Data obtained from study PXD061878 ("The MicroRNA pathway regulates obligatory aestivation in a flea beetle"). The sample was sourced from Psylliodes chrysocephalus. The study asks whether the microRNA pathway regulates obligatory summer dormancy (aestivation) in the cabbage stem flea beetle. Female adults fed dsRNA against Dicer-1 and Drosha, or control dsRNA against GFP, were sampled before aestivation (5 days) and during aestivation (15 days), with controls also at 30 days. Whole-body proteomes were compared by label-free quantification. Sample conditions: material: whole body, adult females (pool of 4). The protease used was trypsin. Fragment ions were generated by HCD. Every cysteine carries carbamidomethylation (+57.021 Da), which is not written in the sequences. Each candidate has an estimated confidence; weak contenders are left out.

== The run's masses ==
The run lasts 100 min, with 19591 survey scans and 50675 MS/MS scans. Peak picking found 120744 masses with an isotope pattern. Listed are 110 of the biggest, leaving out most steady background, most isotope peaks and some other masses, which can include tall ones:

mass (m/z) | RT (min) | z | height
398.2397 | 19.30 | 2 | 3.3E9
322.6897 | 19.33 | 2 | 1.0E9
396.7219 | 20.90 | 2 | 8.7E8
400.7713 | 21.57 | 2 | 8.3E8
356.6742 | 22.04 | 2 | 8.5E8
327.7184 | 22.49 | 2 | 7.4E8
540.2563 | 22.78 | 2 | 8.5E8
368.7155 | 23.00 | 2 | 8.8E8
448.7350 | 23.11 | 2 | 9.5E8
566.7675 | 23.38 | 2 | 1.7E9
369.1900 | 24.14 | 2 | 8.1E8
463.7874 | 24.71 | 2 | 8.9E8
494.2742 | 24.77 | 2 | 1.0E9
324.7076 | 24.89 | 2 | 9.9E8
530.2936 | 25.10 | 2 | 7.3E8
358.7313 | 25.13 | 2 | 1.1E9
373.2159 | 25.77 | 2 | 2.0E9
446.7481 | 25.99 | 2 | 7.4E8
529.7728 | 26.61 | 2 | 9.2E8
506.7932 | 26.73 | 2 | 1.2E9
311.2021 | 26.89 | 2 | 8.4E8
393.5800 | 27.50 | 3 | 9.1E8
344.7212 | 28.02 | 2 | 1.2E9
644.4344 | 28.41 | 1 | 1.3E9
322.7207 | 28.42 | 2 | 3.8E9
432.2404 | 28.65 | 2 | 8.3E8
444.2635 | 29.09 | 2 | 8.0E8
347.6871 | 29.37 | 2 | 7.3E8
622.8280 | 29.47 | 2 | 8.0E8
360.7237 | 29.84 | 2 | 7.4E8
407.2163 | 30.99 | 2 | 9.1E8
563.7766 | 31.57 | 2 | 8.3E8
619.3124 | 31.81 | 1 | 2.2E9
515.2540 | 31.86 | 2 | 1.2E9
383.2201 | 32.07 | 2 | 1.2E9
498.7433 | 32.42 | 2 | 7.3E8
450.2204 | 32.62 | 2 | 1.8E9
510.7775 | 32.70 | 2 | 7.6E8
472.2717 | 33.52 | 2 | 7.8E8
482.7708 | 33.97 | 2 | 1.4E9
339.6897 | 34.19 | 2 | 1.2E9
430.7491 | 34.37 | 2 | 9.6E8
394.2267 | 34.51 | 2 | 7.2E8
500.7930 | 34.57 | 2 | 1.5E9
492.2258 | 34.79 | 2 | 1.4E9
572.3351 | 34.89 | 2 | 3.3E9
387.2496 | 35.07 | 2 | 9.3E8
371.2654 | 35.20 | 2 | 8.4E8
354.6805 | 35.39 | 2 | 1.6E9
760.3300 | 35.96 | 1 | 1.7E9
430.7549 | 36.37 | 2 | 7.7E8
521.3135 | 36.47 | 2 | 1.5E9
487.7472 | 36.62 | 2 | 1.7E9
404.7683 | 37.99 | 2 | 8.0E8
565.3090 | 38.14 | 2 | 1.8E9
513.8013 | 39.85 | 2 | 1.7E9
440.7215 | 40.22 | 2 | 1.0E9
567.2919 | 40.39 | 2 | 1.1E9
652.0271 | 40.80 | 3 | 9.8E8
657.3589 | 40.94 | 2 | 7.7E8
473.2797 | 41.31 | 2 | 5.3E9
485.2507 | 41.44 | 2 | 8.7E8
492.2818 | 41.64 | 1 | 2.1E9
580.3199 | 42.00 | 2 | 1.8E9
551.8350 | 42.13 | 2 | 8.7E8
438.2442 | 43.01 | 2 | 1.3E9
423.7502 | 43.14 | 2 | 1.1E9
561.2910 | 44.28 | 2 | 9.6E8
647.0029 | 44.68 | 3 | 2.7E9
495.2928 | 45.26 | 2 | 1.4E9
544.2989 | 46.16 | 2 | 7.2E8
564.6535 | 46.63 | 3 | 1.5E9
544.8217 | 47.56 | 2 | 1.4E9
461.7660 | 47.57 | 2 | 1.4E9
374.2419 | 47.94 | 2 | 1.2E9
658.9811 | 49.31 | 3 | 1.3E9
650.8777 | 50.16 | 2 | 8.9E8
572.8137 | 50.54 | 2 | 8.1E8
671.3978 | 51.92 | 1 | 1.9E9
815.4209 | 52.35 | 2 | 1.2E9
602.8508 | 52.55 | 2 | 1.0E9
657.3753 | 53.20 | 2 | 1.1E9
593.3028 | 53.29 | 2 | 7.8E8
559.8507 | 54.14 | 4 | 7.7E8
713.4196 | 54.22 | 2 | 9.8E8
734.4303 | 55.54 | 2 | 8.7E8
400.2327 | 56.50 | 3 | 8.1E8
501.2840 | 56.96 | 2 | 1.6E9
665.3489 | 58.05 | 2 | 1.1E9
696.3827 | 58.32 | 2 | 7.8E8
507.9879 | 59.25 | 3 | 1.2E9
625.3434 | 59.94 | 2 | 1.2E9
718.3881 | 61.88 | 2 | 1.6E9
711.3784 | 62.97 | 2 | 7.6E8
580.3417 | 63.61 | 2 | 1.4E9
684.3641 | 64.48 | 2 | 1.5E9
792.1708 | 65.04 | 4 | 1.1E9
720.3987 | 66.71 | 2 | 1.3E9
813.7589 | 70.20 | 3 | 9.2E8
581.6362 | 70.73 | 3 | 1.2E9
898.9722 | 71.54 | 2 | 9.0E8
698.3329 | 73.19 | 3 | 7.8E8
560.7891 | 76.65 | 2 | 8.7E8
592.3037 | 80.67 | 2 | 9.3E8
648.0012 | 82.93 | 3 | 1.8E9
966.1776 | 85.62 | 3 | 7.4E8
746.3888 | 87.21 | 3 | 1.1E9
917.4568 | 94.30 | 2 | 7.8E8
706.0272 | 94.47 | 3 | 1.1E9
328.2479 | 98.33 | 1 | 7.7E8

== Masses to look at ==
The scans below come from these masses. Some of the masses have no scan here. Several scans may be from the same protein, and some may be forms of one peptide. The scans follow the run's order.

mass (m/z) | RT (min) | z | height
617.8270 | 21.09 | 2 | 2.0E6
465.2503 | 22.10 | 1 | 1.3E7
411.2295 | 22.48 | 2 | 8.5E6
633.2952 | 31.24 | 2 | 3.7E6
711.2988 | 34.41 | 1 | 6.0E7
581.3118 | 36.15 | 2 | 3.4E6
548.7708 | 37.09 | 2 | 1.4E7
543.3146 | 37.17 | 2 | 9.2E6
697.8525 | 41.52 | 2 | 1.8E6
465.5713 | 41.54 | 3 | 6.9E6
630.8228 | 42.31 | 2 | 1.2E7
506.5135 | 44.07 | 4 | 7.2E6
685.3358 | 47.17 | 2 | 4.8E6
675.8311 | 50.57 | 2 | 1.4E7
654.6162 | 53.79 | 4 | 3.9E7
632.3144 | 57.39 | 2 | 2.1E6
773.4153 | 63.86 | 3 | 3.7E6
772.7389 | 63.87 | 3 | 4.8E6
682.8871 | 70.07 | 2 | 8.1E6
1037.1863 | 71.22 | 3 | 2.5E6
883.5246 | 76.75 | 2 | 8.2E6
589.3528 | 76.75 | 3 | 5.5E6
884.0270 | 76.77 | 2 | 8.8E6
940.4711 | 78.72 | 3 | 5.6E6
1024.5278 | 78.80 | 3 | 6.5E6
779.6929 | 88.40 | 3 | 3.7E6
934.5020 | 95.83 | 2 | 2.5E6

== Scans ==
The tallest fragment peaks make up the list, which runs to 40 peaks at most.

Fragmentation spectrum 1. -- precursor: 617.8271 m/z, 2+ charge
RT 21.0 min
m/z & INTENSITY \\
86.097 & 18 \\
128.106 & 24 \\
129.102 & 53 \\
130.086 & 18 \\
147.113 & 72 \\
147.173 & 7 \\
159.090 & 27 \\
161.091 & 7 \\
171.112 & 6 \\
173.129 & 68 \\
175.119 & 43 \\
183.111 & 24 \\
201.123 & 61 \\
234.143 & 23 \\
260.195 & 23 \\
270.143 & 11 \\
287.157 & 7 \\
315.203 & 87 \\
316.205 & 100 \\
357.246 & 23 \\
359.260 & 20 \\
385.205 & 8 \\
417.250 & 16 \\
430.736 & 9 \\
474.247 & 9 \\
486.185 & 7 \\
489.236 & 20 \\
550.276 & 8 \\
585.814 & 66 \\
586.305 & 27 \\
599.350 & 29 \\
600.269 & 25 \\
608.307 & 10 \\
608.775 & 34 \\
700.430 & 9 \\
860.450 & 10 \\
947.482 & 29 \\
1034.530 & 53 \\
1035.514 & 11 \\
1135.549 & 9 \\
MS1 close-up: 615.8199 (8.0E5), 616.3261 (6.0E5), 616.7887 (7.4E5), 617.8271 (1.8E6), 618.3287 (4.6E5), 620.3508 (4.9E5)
Fragment assignments: 86.097 -> imm. L/I; 129.102 -> y1-H2O; 130.086 -> y1-NH3; 147.113 -> y1; 173.129 -> a2; 183.111 -> b2-H2O; 201.123 -> b2; 260.195 -> y2; 270.143 -> b3-H2O; 359.260 -> y3; 430.736 -> y7^2; 474.247 -> y8^2; 700.430 -> y6; 860.450 -> y7; 947.482 -> y8; 1034.530 -> y9; 1135.549 -> y10
Rank 1: VTSSCNNIVIK (firm, 99%)
From: endo-polygalacturonase (PSYICH_LOCUS12757, A0A9P0GDQ5)

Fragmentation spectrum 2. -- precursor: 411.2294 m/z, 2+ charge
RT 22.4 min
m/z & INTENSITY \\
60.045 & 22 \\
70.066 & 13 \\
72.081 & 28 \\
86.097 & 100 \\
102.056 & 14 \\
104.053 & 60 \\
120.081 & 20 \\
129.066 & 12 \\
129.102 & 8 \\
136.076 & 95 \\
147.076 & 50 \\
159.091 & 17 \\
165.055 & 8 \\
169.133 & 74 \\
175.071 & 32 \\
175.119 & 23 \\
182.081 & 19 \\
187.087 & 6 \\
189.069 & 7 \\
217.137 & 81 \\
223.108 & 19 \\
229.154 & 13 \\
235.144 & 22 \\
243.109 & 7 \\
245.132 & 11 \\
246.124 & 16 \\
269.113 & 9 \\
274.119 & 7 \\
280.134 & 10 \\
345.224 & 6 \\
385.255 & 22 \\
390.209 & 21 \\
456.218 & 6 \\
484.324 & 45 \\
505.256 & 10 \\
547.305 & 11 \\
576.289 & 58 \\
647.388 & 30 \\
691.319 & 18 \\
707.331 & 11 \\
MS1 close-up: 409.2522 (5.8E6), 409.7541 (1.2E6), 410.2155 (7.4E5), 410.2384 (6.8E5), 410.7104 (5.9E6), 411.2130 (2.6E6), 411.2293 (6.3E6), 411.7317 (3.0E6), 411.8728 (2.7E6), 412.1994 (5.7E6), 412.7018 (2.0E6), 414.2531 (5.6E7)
Fragment assignments: -
Rank 1: no reliable match

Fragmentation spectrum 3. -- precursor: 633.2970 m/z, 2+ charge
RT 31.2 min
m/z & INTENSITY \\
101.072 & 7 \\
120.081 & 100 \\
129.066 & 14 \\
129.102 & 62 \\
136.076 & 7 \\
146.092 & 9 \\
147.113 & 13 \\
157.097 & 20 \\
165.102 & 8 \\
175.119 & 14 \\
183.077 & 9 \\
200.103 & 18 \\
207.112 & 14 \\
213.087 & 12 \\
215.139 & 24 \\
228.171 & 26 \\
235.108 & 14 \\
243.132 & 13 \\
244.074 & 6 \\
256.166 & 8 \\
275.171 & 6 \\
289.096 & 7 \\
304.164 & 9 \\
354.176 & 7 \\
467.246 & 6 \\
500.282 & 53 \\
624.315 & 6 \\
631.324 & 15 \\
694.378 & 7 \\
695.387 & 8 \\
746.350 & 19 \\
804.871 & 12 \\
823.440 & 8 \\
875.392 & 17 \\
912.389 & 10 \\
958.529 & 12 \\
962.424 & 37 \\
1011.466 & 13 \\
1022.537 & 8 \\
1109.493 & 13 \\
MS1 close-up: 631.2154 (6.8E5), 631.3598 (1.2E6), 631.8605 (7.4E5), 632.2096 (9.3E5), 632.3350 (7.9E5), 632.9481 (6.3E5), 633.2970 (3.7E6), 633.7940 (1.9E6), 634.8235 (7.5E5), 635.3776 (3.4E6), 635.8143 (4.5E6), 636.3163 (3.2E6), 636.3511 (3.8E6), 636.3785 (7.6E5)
Fragment assignments: 101.072 -> imm. Q; 120.081 -> imm. F; 129.066 -> internal-GA; 129.102 -> a2; 147.113 -> y1; 157.097 -> b2; 200.103 -> internal-AQ; 207.112 -> internal-FS-CO; 235.108 -> internal-FS; 275.171 -> y2; 304.164 -> b3; 354.176 -> internal-PGAQ; 500.282 -> y5; 631.324 -> y6; 746.350 -> y7; 875.392 -> y8; 962.424 -> y9; 1109.493 -> y10
Rank 1: GVFSEDMPGAQK (firm, 99%)
From: Pentatricopeptide repeat-containing protein (PSYICH_LOCUS3143, A0A9P0CMI8)

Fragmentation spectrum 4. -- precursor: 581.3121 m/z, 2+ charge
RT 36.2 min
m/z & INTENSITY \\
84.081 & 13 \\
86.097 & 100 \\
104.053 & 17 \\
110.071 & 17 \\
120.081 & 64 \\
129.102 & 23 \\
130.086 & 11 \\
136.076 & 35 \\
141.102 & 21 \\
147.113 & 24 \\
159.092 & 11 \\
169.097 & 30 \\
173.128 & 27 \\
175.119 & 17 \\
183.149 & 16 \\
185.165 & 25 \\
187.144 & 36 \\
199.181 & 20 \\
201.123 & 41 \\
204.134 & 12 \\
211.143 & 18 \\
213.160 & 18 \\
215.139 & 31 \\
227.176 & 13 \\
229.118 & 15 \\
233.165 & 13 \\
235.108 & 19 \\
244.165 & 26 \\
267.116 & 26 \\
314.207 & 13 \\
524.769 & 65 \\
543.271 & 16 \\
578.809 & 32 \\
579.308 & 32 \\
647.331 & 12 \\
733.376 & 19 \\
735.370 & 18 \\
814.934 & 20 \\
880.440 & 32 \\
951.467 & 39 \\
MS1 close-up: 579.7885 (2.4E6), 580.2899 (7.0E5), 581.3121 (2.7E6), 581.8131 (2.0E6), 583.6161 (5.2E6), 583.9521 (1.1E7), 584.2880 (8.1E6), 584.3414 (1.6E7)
Fragment assignments: 84.081 -> imm. K-NH3; 86.097 -> imm. L/I; 120.081 -> imm. F; 129.102 -> y1-H2O; 130.086 -> y1-NH3; 147.113 -> y1; 183.149 -> a2; 211.143 -> b2; 524.769 -> y9^2; 733.376 -> y6; 880.440 -> y7; 951.467 -> y8
Rank 1: LPAFTDEQIK (firm, 99%)
From: Beta-glucosidase (PSYICH_LOCUS1320, A0A9P0CGW8)

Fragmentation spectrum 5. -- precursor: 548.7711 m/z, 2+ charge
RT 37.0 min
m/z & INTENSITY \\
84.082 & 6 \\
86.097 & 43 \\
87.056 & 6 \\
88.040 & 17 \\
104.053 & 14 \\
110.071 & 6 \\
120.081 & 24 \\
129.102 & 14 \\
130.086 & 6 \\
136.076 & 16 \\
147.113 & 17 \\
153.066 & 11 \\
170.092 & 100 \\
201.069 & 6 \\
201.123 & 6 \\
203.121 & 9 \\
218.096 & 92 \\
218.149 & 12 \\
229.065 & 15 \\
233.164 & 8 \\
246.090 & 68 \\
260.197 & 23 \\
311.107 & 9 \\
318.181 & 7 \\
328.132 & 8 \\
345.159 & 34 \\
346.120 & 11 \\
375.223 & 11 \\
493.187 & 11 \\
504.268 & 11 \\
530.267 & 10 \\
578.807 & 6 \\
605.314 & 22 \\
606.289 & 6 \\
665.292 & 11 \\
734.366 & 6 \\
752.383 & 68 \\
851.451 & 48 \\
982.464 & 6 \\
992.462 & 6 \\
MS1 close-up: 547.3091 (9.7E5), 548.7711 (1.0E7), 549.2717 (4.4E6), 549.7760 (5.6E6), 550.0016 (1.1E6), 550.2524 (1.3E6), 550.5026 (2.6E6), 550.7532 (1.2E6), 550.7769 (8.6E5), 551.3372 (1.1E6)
Fragment assignments: 84.082 -> imm. K-NH3; 86.097 -> imm. L/I; 87.056 -> a1; 88.040 -> imm. D; 104.053 -> imm. M; 120.081 -> imm. F; 129.102 -> y1-H2O; 130.086 -> y1-NH3; 147.113 -> y1; 218.096 -> a2; 229.065 -> b2-NH3; 246.090 -> b2; 260.197 -> y2; 328.132 -> b3-NH3; 345.159 -> b3; 375.223 -> y3; 504.268 -> y4; 605.314 -> y5; 734.366 -> y6-H2O; 752.383 -> y6; 851.451 -> y7
Rank 1: NMVFTEDLK (firm, 99%)
From: Pentatricopeptide repeat-containing protein (PSYICH_LOCUS3143, A0A9P0CMI8)

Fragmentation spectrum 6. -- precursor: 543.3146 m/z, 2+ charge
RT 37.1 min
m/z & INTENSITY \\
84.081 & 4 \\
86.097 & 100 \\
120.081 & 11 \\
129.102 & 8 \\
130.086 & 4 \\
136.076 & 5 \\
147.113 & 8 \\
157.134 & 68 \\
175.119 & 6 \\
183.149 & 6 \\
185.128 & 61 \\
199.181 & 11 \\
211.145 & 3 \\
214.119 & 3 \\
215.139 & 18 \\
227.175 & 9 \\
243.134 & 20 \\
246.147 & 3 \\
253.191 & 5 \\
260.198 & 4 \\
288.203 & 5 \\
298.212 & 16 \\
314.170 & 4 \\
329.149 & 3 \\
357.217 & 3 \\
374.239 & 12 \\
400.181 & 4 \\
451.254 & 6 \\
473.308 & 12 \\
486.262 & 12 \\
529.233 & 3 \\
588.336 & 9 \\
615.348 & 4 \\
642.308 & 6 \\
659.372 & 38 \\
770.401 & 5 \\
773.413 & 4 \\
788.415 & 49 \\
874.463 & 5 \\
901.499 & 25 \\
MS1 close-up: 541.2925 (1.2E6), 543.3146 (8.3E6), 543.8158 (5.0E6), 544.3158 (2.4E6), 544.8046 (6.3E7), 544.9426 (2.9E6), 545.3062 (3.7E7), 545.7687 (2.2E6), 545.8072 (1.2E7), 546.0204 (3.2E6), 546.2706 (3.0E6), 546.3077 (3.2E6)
Fragment assignments: 84.081 -> imm. K-NH3; 86.097 -> imm. L/I; 129.102 -> y1-H2O; 130.086 -> y1-NH3; 147.113 -> y1; 157.134 -> a2; 185.128 -> b2; 199.181 -> internal-LI-CO; 214.119 -> internal-VN; 215.139 -> internal-IE-CO; 227.175 -> internal-LI; 243.134 -> internal-IE; 260.198 -> y2; 298.212 -> b3; 314.170 -> internal-IEA; 357.217 -> y3-NH3; 374.239 -> y3; 400.181 -> internal-ADVN; 451.254 -> y8^2; 473.308 -> y4; 588.336 -> y5; 659.372 -> y6; 770.401 -> y7-H2O; 788.415 -> y7; 901.499 -> y8
Rank 1: ALIEADVNIK (firm, 99%)
From: Signal recognition particle 54 kDa protein (PSYICH_LOCUS643, A0A9P0G3W6)

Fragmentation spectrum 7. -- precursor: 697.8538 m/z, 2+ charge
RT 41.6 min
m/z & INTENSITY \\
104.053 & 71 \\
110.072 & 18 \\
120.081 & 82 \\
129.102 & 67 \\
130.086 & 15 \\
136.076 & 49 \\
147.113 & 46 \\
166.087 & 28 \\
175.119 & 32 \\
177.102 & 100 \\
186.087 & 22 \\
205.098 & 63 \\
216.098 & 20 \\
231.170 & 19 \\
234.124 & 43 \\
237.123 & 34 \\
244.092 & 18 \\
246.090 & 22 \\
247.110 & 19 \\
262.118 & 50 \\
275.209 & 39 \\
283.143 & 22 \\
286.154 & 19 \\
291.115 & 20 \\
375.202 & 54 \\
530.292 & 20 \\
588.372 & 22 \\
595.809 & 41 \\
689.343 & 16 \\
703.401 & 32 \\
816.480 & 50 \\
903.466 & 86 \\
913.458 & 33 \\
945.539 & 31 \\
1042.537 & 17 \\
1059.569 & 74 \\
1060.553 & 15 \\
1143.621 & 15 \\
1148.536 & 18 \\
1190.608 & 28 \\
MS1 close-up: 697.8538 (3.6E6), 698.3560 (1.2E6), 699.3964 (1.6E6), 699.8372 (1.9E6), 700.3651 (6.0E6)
Fragment assignments: 104.053 -> imm. M; 120.081 -> imm. F; 129.102 -> y1-H2O; 130.086 -> y1-NH3; 147.113 -> y1; 177.102 -> a2; 205.098 -> b2; 216.098 -> internal-NE-CO; 244.092 -> internal-NE; 246.090 -> internal-MN; 275.209 -> y2; 530.292 -> y9^2; 588.372 -> y5; 595.809 -> y10^2; 689.343 -> parent-NH3^2; 703.401 -> y6; 816.480 -> y7; 1042.537 -> y9-NH3; 1059.569 -> y9; 1190.608 -> y10
Rank 1: GFMNEIDEAIKK (firm, 99%)
From: Transcriptional coactivator p15 (PC4) C-terminal domain-containing protein (PSYICH_LOCUS10199, A0A9P0D0T5)

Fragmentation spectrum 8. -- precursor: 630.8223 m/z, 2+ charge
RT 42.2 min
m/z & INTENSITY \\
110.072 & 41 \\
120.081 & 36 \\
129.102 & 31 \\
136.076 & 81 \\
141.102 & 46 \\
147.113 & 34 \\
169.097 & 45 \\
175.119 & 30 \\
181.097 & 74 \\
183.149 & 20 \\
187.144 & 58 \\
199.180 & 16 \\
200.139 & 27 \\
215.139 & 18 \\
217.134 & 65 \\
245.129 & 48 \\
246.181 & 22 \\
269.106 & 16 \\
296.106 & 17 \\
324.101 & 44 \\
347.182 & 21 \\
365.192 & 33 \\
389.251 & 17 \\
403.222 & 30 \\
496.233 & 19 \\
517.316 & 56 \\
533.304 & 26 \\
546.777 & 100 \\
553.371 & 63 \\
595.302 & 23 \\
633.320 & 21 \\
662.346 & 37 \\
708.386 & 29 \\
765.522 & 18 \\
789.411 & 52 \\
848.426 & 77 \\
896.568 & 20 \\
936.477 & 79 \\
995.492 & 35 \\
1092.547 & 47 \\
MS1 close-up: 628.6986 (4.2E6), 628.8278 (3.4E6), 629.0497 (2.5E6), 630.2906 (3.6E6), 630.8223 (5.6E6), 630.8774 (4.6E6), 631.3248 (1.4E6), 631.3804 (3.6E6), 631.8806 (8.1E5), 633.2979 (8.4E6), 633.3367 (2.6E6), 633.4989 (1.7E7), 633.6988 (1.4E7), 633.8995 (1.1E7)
Fragment assignments: 120.081 -> imm. F; 141.102 -> a2; 169.097 -> b2; 175.119 -> y1; 533.304 -> y5; 546.777 -> y9^2; 662.346 -> y6; 848.426 -> y7; 995.492 -> y8; 1092.547 -> y9
Rank 1: PAPFWESTAVR (firm, 99%)
From: thioredoxin-dependent peroxiredoxin (PSYICH_LOCUS12073, A0A9P0D5B9)

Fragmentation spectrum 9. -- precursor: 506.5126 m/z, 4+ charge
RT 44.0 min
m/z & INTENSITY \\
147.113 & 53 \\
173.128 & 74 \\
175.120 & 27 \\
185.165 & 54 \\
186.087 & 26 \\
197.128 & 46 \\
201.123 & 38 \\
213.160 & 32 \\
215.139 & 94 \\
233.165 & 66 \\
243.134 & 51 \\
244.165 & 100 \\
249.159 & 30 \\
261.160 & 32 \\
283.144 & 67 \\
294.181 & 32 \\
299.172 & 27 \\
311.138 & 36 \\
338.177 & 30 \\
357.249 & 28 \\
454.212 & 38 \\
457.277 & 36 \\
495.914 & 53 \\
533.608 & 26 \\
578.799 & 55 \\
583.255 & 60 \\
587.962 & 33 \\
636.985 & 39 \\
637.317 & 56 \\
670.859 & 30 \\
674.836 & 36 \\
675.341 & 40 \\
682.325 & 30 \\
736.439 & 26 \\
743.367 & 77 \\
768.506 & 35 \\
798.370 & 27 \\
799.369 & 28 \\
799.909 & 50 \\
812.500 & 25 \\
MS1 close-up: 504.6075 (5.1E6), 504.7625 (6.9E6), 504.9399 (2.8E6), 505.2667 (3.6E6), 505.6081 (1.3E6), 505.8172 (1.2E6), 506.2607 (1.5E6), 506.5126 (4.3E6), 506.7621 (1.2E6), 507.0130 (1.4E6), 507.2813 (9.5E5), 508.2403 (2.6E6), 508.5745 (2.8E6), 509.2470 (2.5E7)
Fragment assignments: 147.113 -> y1; 233.165 -> a2; 261.160 -> b2; 283.144 -> internal-FY-CO; 294.181 -> y2; 311.138 -> internal-FY; 454.212 -> y3; 495.914 -> y12^3; 533.608 -> y13^3; 578.799 -> b9^2; 583.255 -> y4; 587.962 -> y14^3; 636.985 -> y15^3; 637.317 -> y15^3 M+1; 670.859 -> b11^2; 674.836 -> y11^2; 675.341 -> y11^2 M+1; 682.325 -> y5; 743.367 -> y12^2; 799.909 -> y13^2
Rank 1: LFYLHNRPDLAVECFK with an M+1 precursor (firm, 99%)
From: Pentatricopeptide repeat-containing protein (PSYICH_LOCUS3143, A0A9P0CMI8)

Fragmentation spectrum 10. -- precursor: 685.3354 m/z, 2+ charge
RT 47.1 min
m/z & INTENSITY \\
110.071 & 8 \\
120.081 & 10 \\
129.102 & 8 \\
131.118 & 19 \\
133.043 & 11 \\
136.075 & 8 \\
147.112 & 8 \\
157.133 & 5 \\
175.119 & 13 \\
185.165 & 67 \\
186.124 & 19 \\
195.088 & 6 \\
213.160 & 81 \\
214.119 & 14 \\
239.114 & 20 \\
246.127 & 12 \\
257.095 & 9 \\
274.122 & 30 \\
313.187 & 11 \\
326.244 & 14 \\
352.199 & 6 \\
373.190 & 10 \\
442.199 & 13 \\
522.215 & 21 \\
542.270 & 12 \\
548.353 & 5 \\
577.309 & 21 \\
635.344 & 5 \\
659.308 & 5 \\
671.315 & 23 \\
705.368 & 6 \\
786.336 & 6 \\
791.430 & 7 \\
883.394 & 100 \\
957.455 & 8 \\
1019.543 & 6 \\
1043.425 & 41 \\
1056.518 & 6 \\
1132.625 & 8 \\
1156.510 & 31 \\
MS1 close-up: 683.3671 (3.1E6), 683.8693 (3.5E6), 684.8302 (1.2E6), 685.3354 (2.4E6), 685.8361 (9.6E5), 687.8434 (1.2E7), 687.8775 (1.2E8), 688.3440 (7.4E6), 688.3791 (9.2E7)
Fragment assignments: 120.081 -> imm. F; 133.043 -> imm. C(cam); 136.075 -> imm. Y; 175.119 -> y1; 185.165 -> a2; 213.160 -> b2; 246.127 -> internal-IC-CO; 274.122 -> internal-IC; 326.244 -> b3; 373.190 -> internal-VIC; 442.199 -> y7^2; 522.215 -> y8^2; 542.270 -> y4; 671.315 -> y5; 786.336 -> y6; 883.394 -> y7; 1043.425 -> y8; 1156.510 -> y9
Rank 1: LVICPDEGFYR with an M+1 precursor (firm, 99%)
From: E2 NEDD8-conjugating enzyme (PSYICH_LOCUS580, A0A9P0G305)

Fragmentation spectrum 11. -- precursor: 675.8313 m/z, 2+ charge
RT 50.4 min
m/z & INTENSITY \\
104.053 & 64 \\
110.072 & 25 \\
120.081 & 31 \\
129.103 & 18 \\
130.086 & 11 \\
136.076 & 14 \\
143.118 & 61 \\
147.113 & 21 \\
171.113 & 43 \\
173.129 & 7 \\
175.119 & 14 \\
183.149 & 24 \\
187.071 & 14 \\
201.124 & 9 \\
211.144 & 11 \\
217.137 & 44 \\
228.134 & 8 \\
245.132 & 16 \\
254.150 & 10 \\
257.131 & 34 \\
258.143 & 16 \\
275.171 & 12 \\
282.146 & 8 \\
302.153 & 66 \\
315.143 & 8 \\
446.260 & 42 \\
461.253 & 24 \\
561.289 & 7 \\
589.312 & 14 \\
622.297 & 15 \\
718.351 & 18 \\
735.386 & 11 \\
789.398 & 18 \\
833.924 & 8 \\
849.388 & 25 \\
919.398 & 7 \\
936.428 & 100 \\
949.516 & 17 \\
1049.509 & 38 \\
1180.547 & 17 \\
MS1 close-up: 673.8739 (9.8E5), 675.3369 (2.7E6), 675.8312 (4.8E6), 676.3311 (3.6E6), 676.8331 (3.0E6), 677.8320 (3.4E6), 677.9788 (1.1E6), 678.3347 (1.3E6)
Fragment assignments: 104.053 -> imm. M; 129.103 -> y1-H2O; 130.086 -> y1-NH3; 143.118 -> a2; 147.113 -> y1; 171.113 -> b2; 173.129 -> internal-LS-CO; 201.124 -> internal-LS; 217.137 -> internal-IM-CO; 245.132 -> internal-IM; 258.143 -> y2-NH3; 275.171 -> y2; 302.153 -> b3; 315.143 -> internal-QW; 461.253 -> y3; 589.312 -> y4; 718.351 -> y5; 849.388 -> y6; 919.398 -> y7-NH3; 936.428 -> y7; 1049.509 -> y8; 1180.547 -> y9
Rank 1: GIMLSMEQWQK (firm, 99%)
From: Transcriptional coactivator p15 (PC4) C-terminal domain-containing protein (PSYICH_LOCUS10199, A0A9P0D0T5)

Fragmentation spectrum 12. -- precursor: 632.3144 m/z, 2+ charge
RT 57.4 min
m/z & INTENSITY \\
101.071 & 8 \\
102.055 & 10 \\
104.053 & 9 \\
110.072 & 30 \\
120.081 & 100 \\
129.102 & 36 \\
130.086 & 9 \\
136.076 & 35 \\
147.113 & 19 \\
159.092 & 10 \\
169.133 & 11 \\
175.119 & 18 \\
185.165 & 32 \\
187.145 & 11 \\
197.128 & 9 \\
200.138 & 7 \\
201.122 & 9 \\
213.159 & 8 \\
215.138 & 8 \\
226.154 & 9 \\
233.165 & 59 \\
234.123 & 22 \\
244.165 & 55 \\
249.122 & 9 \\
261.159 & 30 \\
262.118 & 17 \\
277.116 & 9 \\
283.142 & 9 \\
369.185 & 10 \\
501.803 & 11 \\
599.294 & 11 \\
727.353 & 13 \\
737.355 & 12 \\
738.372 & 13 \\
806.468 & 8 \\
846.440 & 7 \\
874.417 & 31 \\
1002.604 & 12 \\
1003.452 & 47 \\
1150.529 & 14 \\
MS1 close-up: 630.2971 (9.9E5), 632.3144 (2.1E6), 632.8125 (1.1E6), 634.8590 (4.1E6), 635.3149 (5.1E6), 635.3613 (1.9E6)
Fragment assignments: 101.071 -> imm. Q; 102.055 -> imm. E; 120.081 -> imm. F; 136.076 -> imm. Y; 175.119 -> y1; 233.165 -> a2; 234.123 -> internal-NF-CO; 249.122 -> internal-FE-CO; 261.159 -> b2; 262.118 -> internal-NF; 277.116 -> internal-FE; 599.294 -> y4; 727.353 -> y5; 874.417 -> y6; 1003.452 -> y7; 1150.529 -> y8
Rank 1: IFEFQNFYR (firm, 99%)
From: Pre-rRNA-processing protein TSR1 homolog (PSYICH_LOCUS5371, A0A9P0GCE7)

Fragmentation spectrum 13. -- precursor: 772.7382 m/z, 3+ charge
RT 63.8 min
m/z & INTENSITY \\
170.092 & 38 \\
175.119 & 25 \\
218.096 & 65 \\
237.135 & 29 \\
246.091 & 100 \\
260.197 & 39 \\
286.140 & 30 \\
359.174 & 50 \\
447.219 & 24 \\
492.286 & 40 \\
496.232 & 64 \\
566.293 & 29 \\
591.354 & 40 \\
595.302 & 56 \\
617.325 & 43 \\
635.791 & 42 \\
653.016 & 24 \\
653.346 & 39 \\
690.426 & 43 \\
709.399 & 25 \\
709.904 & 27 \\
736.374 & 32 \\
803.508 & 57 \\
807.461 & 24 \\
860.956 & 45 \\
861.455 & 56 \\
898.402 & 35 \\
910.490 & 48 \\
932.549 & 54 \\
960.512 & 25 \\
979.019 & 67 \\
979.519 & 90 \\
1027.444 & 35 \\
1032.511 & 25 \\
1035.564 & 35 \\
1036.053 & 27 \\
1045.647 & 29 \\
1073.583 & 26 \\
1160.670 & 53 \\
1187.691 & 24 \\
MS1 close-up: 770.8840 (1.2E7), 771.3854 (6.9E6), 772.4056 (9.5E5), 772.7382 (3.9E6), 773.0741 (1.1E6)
Fragment assignments: 218.096 -> a2; 237.135 -> internal-HV; 246.091 -> b2; 260.197 -> y2; 359.174 -> b3; 492.286 -> y4; 496.232 -> b4; 591.354 -> y5; 595.302 -> b5; 635.791 -> b11^2; 653.016 -> y17^3; 653.346 -> y17^3 M+1; 690.426 -> y6; 709.399 -> y12^2; 709.904 -> y12^2 M+1; 803.508 -> y7; 860.956 -> y15^2; 861.455 -> y15^2 M+1; 898.402 -> b8; 910.490 -> y16^2; 932.549 -> y8; 979.019 -> y17^2; 979.519 -> y17^2 M+1; 1027.444 -> b9; 1035.564 -> y18^2; 1160.670 -> y10
Rank 1: NMIHVSTDEKDLELVVTMIK with an M+1 precursor (firm, 99%)
From: Pentatricopeptide repeat-containing protein (PSYICH_LOCUS3143, A0A9P0CMI8)

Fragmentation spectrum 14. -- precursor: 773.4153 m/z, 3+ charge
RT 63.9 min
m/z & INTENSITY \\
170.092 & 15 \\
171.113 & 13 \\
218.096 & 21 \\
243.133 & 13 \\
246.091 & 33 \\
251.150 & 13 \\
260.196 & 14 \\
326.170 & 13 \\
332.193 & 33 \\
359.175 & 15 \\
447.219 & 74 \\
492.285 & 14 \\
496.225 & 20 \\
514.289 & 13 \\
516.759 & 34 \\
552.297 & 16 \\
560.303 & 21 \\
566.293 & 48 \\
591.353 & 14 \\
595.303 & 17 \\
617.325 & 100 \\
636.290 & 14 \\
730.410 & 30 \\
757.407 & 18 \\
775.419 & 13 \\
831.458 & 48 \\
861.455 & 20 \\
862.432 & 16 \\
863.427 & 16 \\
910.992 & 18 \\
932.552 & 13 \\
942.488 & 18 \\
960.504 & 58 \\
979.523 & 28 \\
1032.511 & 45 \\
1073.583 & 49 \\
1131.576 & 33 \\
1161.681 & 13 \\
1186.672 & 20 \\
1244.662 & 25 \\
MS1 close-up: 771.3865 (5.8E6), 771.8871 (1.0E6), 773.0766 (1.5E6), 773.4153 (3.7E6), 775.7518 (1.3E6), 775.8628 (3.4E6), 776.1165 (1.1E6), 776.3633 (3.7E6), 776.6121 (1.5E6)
Fragment assignments: 218.096 -> a2; 246.091 -> b2; 260.196 -> y2; 359.175 -> b3; 492.285 -> y4; 591.353 -> y5; 595.303 -> b5; 932.552 -> y8
Rank 1: NMIHVSTDEKDLELVVTMIK with an M+3 precursor (good, 90%)
From: Pentatricopeptide repeat-containing protein (PSYICH_LOCUS3143, A0A9P0CMI8)

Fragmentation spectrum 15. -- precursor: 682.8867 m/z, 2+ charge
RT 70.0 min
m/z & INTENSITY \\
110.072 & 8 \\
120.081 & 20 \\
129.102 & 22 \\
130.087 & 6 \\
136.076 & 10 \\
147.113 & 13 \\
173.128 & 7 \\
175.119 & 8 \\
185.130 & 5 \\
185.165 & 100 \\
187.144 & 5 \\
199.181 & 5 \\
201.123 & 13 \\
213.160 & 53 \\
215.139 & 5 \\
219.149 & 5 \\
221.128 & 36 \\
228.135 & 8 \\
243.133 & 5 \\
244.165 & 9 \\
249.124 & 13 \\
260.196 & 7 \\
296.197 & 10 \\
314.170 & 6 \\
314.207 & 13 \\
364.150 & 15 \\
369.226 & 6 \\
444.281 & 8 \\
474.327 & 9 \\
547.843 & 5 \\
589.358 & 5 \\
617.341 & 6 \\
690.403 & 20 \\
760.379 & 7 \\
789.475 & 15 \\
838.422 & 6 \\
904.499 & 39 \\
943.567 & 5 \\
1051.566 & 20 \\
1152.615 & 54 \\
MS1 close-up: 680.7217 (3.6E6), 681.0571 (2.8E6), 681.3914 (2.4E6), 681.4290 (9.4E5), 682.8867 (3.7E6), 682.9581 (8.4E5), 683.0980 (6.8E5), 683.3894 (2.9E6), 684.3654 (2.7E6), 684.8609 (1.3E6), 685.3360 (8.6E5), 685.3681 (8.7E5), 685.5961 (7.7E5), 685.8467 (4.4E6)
Fragment assignments: 120.081 -> imm. F; 129.102 -> y1-H2O; 130.087 -> y1-NH3; 147.113 -> y1; 173.128 -> internal-VT-CO; 185.165 -> a2; 187.144 -> internal-TL-CO; 201.123 -> internal-VT; 213.160 -> b2; 215.139 -> internal-TL; 221.128 -> internal-TF-CO; 249.124 -> internal-TF; 260.196 -> y2; 296.197 -> b3-H2O; 314.207 -> b3; 364.150 -> internal-TFD; 474.327 -> y4; 589.358 -> y5; 617.341 -> y11-H2O^2; 690.403 -> y6; 789.475 -> y7; 904.499 -> y8; 1051.566 -> y9; 1152.615 -> y10
Rank 1: LVTFDVTDTLLK (firm, 99%)
From: Rhythmically expressed gene 2 protein (PSYICH_LOCUS6314, A0A9P0GDI0)

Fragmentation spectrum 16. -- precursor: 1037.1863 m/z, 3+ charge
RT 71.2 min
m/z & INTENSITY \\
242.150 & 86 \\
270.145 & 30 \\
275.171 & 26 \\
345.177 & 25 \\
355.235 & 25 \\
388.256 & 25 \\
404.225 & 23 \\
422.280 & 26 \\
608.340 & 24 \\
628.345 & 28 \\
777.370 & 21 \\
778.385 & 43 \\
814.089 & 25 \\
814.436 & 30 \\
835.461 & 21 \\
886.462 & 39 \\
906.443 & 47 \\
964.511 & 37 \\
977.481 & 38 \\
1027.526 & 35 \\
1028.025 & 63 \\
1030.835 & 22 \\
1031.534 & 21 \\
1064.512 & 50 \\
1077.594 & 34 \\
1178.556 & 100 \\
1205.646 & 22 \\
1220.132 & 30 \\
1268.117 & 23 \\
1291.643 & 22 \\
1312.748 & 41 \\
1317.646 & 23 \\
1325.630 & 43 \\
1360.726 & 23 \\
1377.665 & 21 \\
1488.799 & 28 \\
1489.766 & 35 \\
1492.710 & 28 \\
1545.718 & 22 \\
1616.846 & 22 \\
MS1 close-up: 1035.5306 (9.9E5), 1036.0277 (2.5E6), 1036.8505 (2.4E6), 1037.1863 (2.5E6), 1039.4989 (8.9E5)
Fragment assignments: 270.145 -> b3-H2O; 345.177 -> b4; 422.280 -> y3; 608.340 -> y5; 777.370 -> b8; 835.461 -> y7; 964.511 -> y8; 1030.835 -> parent-NH3^3; 1077.594 -> y9; 1205.646 -> y10; 1268.117 -> y21^2; 1325.630 -> y22^2
Rank 1: SSLGLDGFEHTCQITQQQLENIADKFK with an M+2 precursor (good, 90%)
From: Pentatricopeptide repeat-containing protein (PSYICH_LOCUS3143, A0A9P0CMI8)

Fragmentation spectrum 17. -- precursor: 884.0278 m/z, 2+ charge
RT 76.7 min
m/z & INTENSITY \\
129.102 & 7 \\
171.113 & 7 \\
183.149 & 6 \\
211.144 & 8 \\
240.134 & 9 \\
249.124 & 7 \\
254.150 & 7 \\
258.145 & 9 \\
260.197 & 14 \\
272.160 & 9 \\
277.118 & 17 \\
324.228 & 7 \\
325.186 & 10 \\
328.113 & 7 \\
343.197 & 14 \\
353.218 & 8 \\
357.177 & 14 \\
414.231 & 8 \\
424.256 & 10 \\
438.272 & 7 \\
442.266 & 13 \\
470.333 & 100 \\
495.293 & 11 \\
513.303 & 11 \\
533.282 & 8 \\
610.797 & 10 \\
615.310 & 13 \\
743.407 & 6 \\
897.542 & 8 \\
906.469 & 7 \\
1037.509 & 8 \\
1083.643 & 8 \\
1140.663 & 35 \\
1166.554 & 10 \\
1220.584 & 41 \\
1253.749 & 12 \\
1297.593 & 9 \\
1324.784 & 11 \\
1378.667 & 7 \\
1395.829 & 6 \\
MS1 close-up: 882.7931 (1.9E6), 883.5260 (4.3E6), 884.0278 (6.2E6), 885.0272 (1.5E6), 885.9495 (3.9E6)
Fragment assignments: 129.102 -> y1-H2O; 171.113 -> b2; 183.149 -> internal-IP-CO; 211.144 -> internal-IP; 240.134 -> b3-H2O; 254.150 -> internal-ASL-H2O; 258.145 -> b3; 260.197 -> y2; 272.160 -> internal-ASL; 324.228 -> internal-IPI; 343.197 -> internal-ASLA; 353.218 -> b4-H2O; 424.256 -> b5-H2O; 442.266 -> b5; 470.333 -> y4; 495.293 -> b6-H2O; 513.303 -> b6; 897.542 -> y8; 1083.643 -> y10; 1140.663 -> y11; 1253.749 -> y12; 1324.784 -> y13; 1395.829 -> y14
Rank 1: VASLAALGSVENAIPILK with an M+1 precursor (firm, 99%)
From: Pentatricopeptide repeat-containing protein (PSYICH_LOCUS3143, A0A9P0CMI8)

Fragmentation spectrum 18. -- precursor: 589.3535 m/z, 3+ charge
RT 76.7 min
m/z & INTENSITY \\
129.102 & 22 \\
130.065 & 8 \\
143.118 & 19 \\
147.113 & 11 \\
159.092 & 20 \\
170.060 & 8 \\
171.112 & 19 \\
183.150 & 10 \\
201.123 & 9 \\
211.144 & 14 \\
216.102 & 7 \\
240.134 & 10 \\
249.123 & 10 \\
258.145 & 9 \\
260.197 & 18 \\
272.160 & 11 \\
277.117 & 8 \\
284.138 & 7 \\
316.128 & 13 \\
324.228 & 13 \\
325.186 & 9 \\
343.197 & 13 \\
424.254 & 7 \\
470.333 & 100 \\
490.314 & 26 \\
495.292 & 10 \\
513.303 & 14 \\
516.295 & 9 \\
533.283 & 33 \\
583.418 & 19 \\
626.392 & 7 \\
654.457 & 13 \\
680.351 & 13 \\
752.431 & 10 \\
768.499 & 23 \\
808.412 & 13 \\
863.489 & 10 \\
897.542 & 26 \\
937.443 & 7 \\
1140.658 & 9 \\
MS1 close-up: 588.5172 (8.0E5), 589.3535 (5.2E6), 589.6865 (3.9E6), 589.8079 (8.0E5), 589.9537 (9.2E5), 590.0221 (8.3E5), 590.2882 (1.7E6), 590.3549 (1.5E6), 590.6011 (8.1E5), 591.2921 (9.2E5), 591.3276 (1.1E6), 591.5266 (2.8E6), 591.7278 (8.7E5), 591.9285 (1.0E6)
Fragment assignments: 129.102 -> y1-H2O; 143.118 -> a2; 147.113 -> y1; 171.112 -> b2; 183.150 -> internal-IP-CO; 201.123 -> internal-SL; 211.144 -> internal-IP; 240.134 -> b3-H2O; 258.145 -> b3; 260.197 -> y2; 272.160 -> internal-ASL; 324.228 -> internal-IPI; 343.197 -> internal-ASLA; 424.254 -> b5-H2O; 470.333 -> y4; 495.292 -> b6-H2O; 513.303 -> b6; 583.418 -> y5; 626.392 -> b7; 654.457 -> y6; 752.431 -> b9-H2O; 768.499 -> y7; 897.542 -> y8; 1140.658 -> y11
Rank 1: VASLAALGSVENAIPILK (firm, 99%)
From: Pentatricopeptide repeat-containing protein (PSYICH_LOCUS3143, A0A9P0CMI8)

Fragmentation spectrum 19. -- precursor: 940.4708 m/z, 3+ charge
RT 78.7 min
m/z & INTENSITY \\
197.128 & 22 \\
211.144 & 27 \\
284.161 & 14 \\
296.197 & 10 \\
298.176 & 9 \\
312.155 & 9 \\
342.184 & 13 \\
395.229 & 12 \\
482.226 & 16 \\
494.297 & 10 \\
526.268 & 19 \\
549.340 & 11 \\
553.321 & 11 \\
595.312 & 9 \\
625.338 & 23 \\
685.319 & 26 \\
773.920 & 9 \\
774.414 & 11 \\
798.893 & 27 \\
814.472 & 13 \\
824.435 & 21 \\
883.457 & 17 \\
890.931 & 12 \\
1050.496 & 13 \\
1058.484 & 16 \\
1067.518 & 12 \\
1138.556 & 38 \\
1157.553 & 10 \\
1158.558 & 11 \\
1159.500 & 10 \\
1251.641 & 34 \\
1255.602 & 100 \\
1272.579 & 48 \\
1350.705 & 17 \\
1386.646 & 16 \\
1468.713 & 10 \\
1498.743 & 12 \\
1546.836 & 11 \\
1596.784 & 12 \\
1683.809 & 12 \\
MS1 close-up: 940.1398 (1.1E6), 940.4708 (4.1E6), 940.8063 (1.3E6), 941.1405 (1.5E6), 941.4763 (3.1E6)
Fragment assignments: 211.144 -> b2; 296.197 -> internal-PVV; 312.155 -> internal-VDP; 553.321 -> y4; 773.920 -> y14^2; 824.435 -> y7; 1050.496 -> y9-NH3; 1058.484 -> b9; 1067.518 -> y9; 1138.556 -> y10; 1157.553 -> b10; 1158.558 -> b10 M+1; 1251.641 -> y11; 1272.579 -> b11; 1350.705 -> y12; 1468.713 -> b13; 1546.836 -> y14
Rank 1: IPFYGSYTEVDPVVIAQDGVDMFKK with an M+1 precursor (good, 90%)
From: Signal recognition particle 54 kDa protein (PSYICH_LOCUS643, A0A9P0G3W6)

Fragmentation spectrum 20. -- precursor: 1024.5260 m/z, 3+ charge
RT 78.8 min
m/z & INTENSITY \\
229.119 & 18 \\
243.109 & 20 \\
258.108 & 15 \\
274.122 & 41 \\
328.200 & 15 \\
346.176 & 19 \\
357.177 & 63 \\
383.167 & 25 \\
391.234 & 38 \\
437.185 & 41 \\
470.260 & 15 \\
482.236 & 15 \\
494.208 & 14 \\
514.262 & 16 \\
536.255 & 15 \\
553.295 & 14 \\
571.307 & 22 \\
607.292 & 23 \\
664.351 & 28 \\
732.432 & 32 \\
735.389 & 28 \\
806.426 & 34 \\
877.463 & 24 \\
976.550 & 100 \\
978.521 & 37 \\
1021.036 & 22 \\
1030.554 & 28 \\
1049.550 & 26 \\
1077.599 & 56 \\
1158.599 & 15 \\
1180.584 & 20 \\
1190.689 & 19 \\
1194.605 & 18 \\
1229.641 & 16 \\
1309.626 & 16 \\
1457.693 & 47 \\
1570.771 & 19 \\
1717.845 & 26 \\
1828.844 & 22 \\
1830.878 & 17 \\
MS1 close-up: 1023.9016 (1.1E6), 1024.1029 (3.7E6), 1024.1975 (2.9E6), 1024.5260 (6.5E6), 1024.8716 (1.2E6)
Fragment assignments: 243.109 -> b4; 391.234 -> y3; 514.262 -> b7; 1021.036 -> y18^2; 1158.599 -> y21^2; 1229.641 -> y23^2; 1457.693 -> y13; 1570.771 -> y14; 1717.845 -> y15
Rank 1: GGGALSAVAATSSPIIFIGTGEHIDDLEPFK with an M+1 precursor (good, 90%)
From: Signal recognition particle 54 kDa protein (PSYICH_LOCUS643, A0A9P0G3W6)

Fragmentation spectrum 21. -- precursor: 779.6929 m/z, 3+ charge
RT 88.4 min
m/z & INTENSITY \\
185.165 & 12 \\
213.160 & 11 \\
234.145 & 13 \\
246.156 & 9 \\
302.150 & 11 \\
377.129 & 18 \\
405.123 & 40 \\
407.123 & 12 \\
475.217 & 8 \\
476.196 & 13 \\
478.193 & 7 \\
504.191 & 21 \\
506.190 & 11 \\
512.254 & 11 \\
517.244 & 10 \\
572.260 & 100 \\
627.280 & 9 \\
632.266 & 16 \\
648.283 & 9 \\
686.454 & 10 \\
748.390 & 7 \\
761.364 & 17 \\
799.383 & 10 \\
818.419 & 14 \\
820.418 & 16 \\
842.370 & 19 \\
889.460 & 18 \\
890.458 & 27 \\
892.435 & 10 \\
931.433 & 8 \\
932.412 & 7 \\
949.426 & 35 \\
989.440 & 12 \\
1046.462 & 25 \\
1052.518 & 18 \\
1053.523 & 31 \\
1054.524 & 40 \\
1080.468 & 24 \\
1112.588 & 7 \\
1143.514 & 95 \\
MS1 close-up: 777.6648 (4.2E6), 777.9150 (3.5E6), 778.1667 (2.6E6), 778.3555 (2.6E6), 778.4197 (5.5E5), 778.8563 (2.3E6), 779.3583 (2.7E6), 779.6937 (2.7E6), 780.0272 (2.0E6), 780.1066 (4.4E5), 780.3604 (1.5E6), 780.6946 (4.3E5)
Fragment assignments: 234.145 -> y2; 302.150 -> internal-GPF; 478.193 -> internal-FSQD; 512.254 -> y4; 517.244 -> internal-PGFSQ; 572.260 -> y10^2; 627.280 -> y5; 632.266 -> internal-PGFSQD; 648.283 -> b6; 761.364 -> b7; 842.370 -> y7; 949.426 -> b9; 989.440 -> y8; 1046.462 -> y9; 1080.468 -> b10; 1143.514 -> y10
Rank 1: MGPFSQIMGMIPGFSQDFMSK with an M+1 precursor (firm, 99%)
From: Signal recognition particle 54 kDa protein (PSYICH_LOCUS643, A0A9P0G3W6)

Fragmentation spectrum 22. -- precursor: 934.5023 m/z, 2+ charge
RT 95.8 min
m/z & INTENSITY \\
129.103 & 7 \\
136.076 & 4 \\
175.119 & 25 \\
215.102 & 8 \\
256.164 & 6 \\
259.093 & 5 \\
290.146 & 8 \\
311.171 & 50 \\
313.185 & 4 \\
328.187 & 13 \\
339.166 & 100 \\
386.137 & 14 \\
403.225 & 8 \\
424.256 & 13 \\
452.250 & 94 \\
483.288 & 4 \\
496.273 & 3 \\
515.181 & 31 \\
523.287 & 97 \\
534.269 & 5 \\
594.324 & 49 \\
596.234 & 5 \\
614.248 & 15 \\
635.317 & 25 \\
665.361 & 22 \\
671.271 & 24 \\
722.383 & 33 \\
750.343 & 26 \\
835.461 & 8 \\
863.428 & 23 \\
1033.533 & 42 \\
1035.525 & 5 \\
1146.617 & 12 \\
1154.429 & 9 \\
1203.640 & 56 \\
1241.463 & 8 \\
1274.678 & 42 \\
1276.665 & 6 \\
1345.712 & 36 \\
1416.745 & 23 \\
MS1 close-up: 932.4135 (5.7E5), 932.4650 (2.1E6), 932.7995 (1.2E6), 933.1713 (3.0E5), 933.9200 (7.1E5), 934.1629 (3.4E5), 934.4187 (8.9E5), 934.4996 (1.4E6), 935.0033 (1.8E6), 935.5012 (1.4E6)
Fragment assignments: 175.119 -> y1; 256.164 -> internal-LAA; 290.146 -> y2; 311.171 -> a4; 313.185 -> internal-AAGL; 339.166 -> b4; 403.225 -> y3; 424.256 -> a5; 452.250 -> b5; 523.287 -> b6; 534.269 -> y4; 594.324 -> b7; 635.317 -> y5; 665.361 -> b8; 722.383 -> b9; 750.343 -> y6; 835.461 -> b10; 863.428 -> y7; 1033.533 -> y9; 1146.617 -> y10; 1203.640 -> y11; 1274.678 -> y12; 1345.712 -> y13; 1416.745 -> y14
Rank 1: [Gln->pyro-Glu]-QAGVLAAAGLVAIDTMIDR (firm, 99%)
From: Aromatic amino acid beta-eliminating lyase/threonine aldolase domain-containing protein (PSYICH_LOCUS7012, A0A9P0CUS0)

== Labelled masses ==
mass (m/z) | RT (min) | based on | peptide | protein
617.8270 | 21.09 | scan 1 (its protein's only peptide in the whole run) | VTSSCNNIVIK | endo-polygalacturonase (A0A9P0GDQ5) (rests on one peptide)
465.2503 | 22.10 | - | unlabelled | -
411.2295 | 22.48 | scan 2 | unlabelled | -
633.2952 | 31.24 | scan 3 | GVFSEDMPGAQK | Pentatricopeptide repeat-containing protein (A0A9P0CMI8)
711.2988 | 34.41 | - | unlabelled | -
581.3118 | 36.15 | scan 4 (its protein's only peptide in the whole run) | LPAFTDEQIK | Beta-glucosidase (A0A9P0CGW8) (rests on one peptide)
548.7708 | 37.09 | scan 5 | NMVFTEDLK | Pentatricopeptide repeat-containing protein (A0A9P0CMI8)
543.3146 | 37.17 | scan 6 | ALIEADVNIK | Signal recognition particle 54 kDa protein (A0A9P0G3W6)
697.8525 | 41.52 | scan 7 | GFMNEIDEAIKK | Transcriptional coactivator p15 (PC4) C-terminal domain-containing protein (A0A9P0D0T5)
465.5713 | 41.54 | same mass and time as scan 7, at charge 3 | GFMNEIDEAIKK | Transcriptional coactivator p15 (PC4) C-terminal domain-containing protein (A0A9P0D0T5)
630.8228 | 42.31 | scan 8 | PAPFWESTAVR | thioredoxin-dependent peroxiredoxin (A0A9P0D5B9)
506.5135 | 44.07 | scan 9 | LFYLHNRPDLAVECFK with an M+1 precursor | Pentatricopeptide repeat-containing protein (A0A9P0CMI8)
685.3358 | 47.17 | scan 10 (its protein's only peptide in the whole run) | LVICPDEGFYR with an M+1 precursor | E2 NEDD8-conjugating enzyme (A0A9P0G305) (rests on one peptide)
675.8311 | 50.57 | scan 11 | GIMLSMEQWQK | Transcriptional coactivator p15 (PC4) C-terminal domain-containing protein (A0A9P0D0T5)
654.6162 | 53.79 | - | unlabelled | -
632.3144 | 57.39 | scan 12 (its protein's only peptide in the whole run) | IFEFQNFYR | Pre-rRNA-processing protein TSR1 homolog (A0A9P0GCE7) (rests on one peptide)
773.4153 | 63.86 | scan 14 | NMIHVSTDEKDLELVVTMIK with an M+3 precursor | Pentatricopeptide repeat-containing protein (A0A9P0CMI8)
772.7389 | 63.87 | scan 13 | NMIHVSTDEKDLELVVTMIK with an M+1 precursor | Pentatricopeptide repeat-containing protein (A0A9P0CMI8)
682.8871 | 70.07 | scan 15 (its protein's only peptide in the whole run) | LVTFDVTDTLLK | Rhythmically expressed gene 2 protein (A0A9P0GDI0) (rests on one peptide)
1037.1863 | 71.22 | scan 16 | SSLGLDGFEHTCQITQQQLENIADKFK with an M+2 precursor | Pentatricopeptide repeat-containing protein (A0A9P0CMI8)
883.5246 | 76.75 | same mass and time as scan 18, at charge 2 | VASLAALGSVENAIPILK | Pentatricopeptide repeat-containing protein (A0A9P0CMI8)
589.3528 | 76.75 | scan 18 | VASLAALGSVENAIPILK | Pentatricopeptide repeat-containing protein (A0A9P0CMI8)
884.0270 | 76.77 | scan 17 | VASLAALGSVENAIPILK with an M+1 precursor | Pentatricopeptide repeat-containing protein (A0A9P0CMI8)
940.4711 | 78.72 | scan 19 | IPFYGSYTEVDPVVIAQDGVDMFKK with an M+1 precursor | Signal recognition particle 54 kDa protein (A0A9P0G3W6)
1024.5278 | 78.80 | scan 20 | GGGALSAVAATSSPIIFIGTGEHIDDLEPFK with an M+1 precursor | Signal recognition particle 54 kDa protein (A0A9P0G3W6)
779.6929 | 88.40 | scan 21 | MGPFSQIMGMIPGFSQDFMSK with an M+1 precursor | Signal recognition particle 54 kDa protein (A0A9P0G3W6)
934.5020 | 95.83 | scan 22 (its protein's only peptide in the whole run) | [Gln->pyro-Glu]-QAGVLAAAGLVAIDTMIDR | Aromatic amino acid beta-eliminating lyase/threonine aldolase domain-containing protein (A0A9P0CUS0) (rests on one peptide)

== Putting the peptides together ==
- Scans 3, 5, 9, 13, 14, 16, 17 and 18: 6 peptides of Pentatricopeptide repeat-containing protein (PSYICH_LOCUS3143, A0A9P0CMI8). These scans cover residues 45-71, 85-113, 136-151 and 491-520 of its 630 residues.
- Scans 6, 19, 20 and 21: 4 peptides of Signal recognition particle 54 kDa protein (PSYICH_LOCUS643, A0A9P0G3W6). These scans cover residues 38-47, 157-181, 256-286 and 342-362 of its 509 residues.
- Scans 7 and 11: 2 peptides of Transcriptional coactivator p15 (PC4) C-terminal domain-containing protein (PSYICH_LOCUS10199, A0A9P0D0T5). These scans cover residues 93-103 and 106-117 of its 119 residues.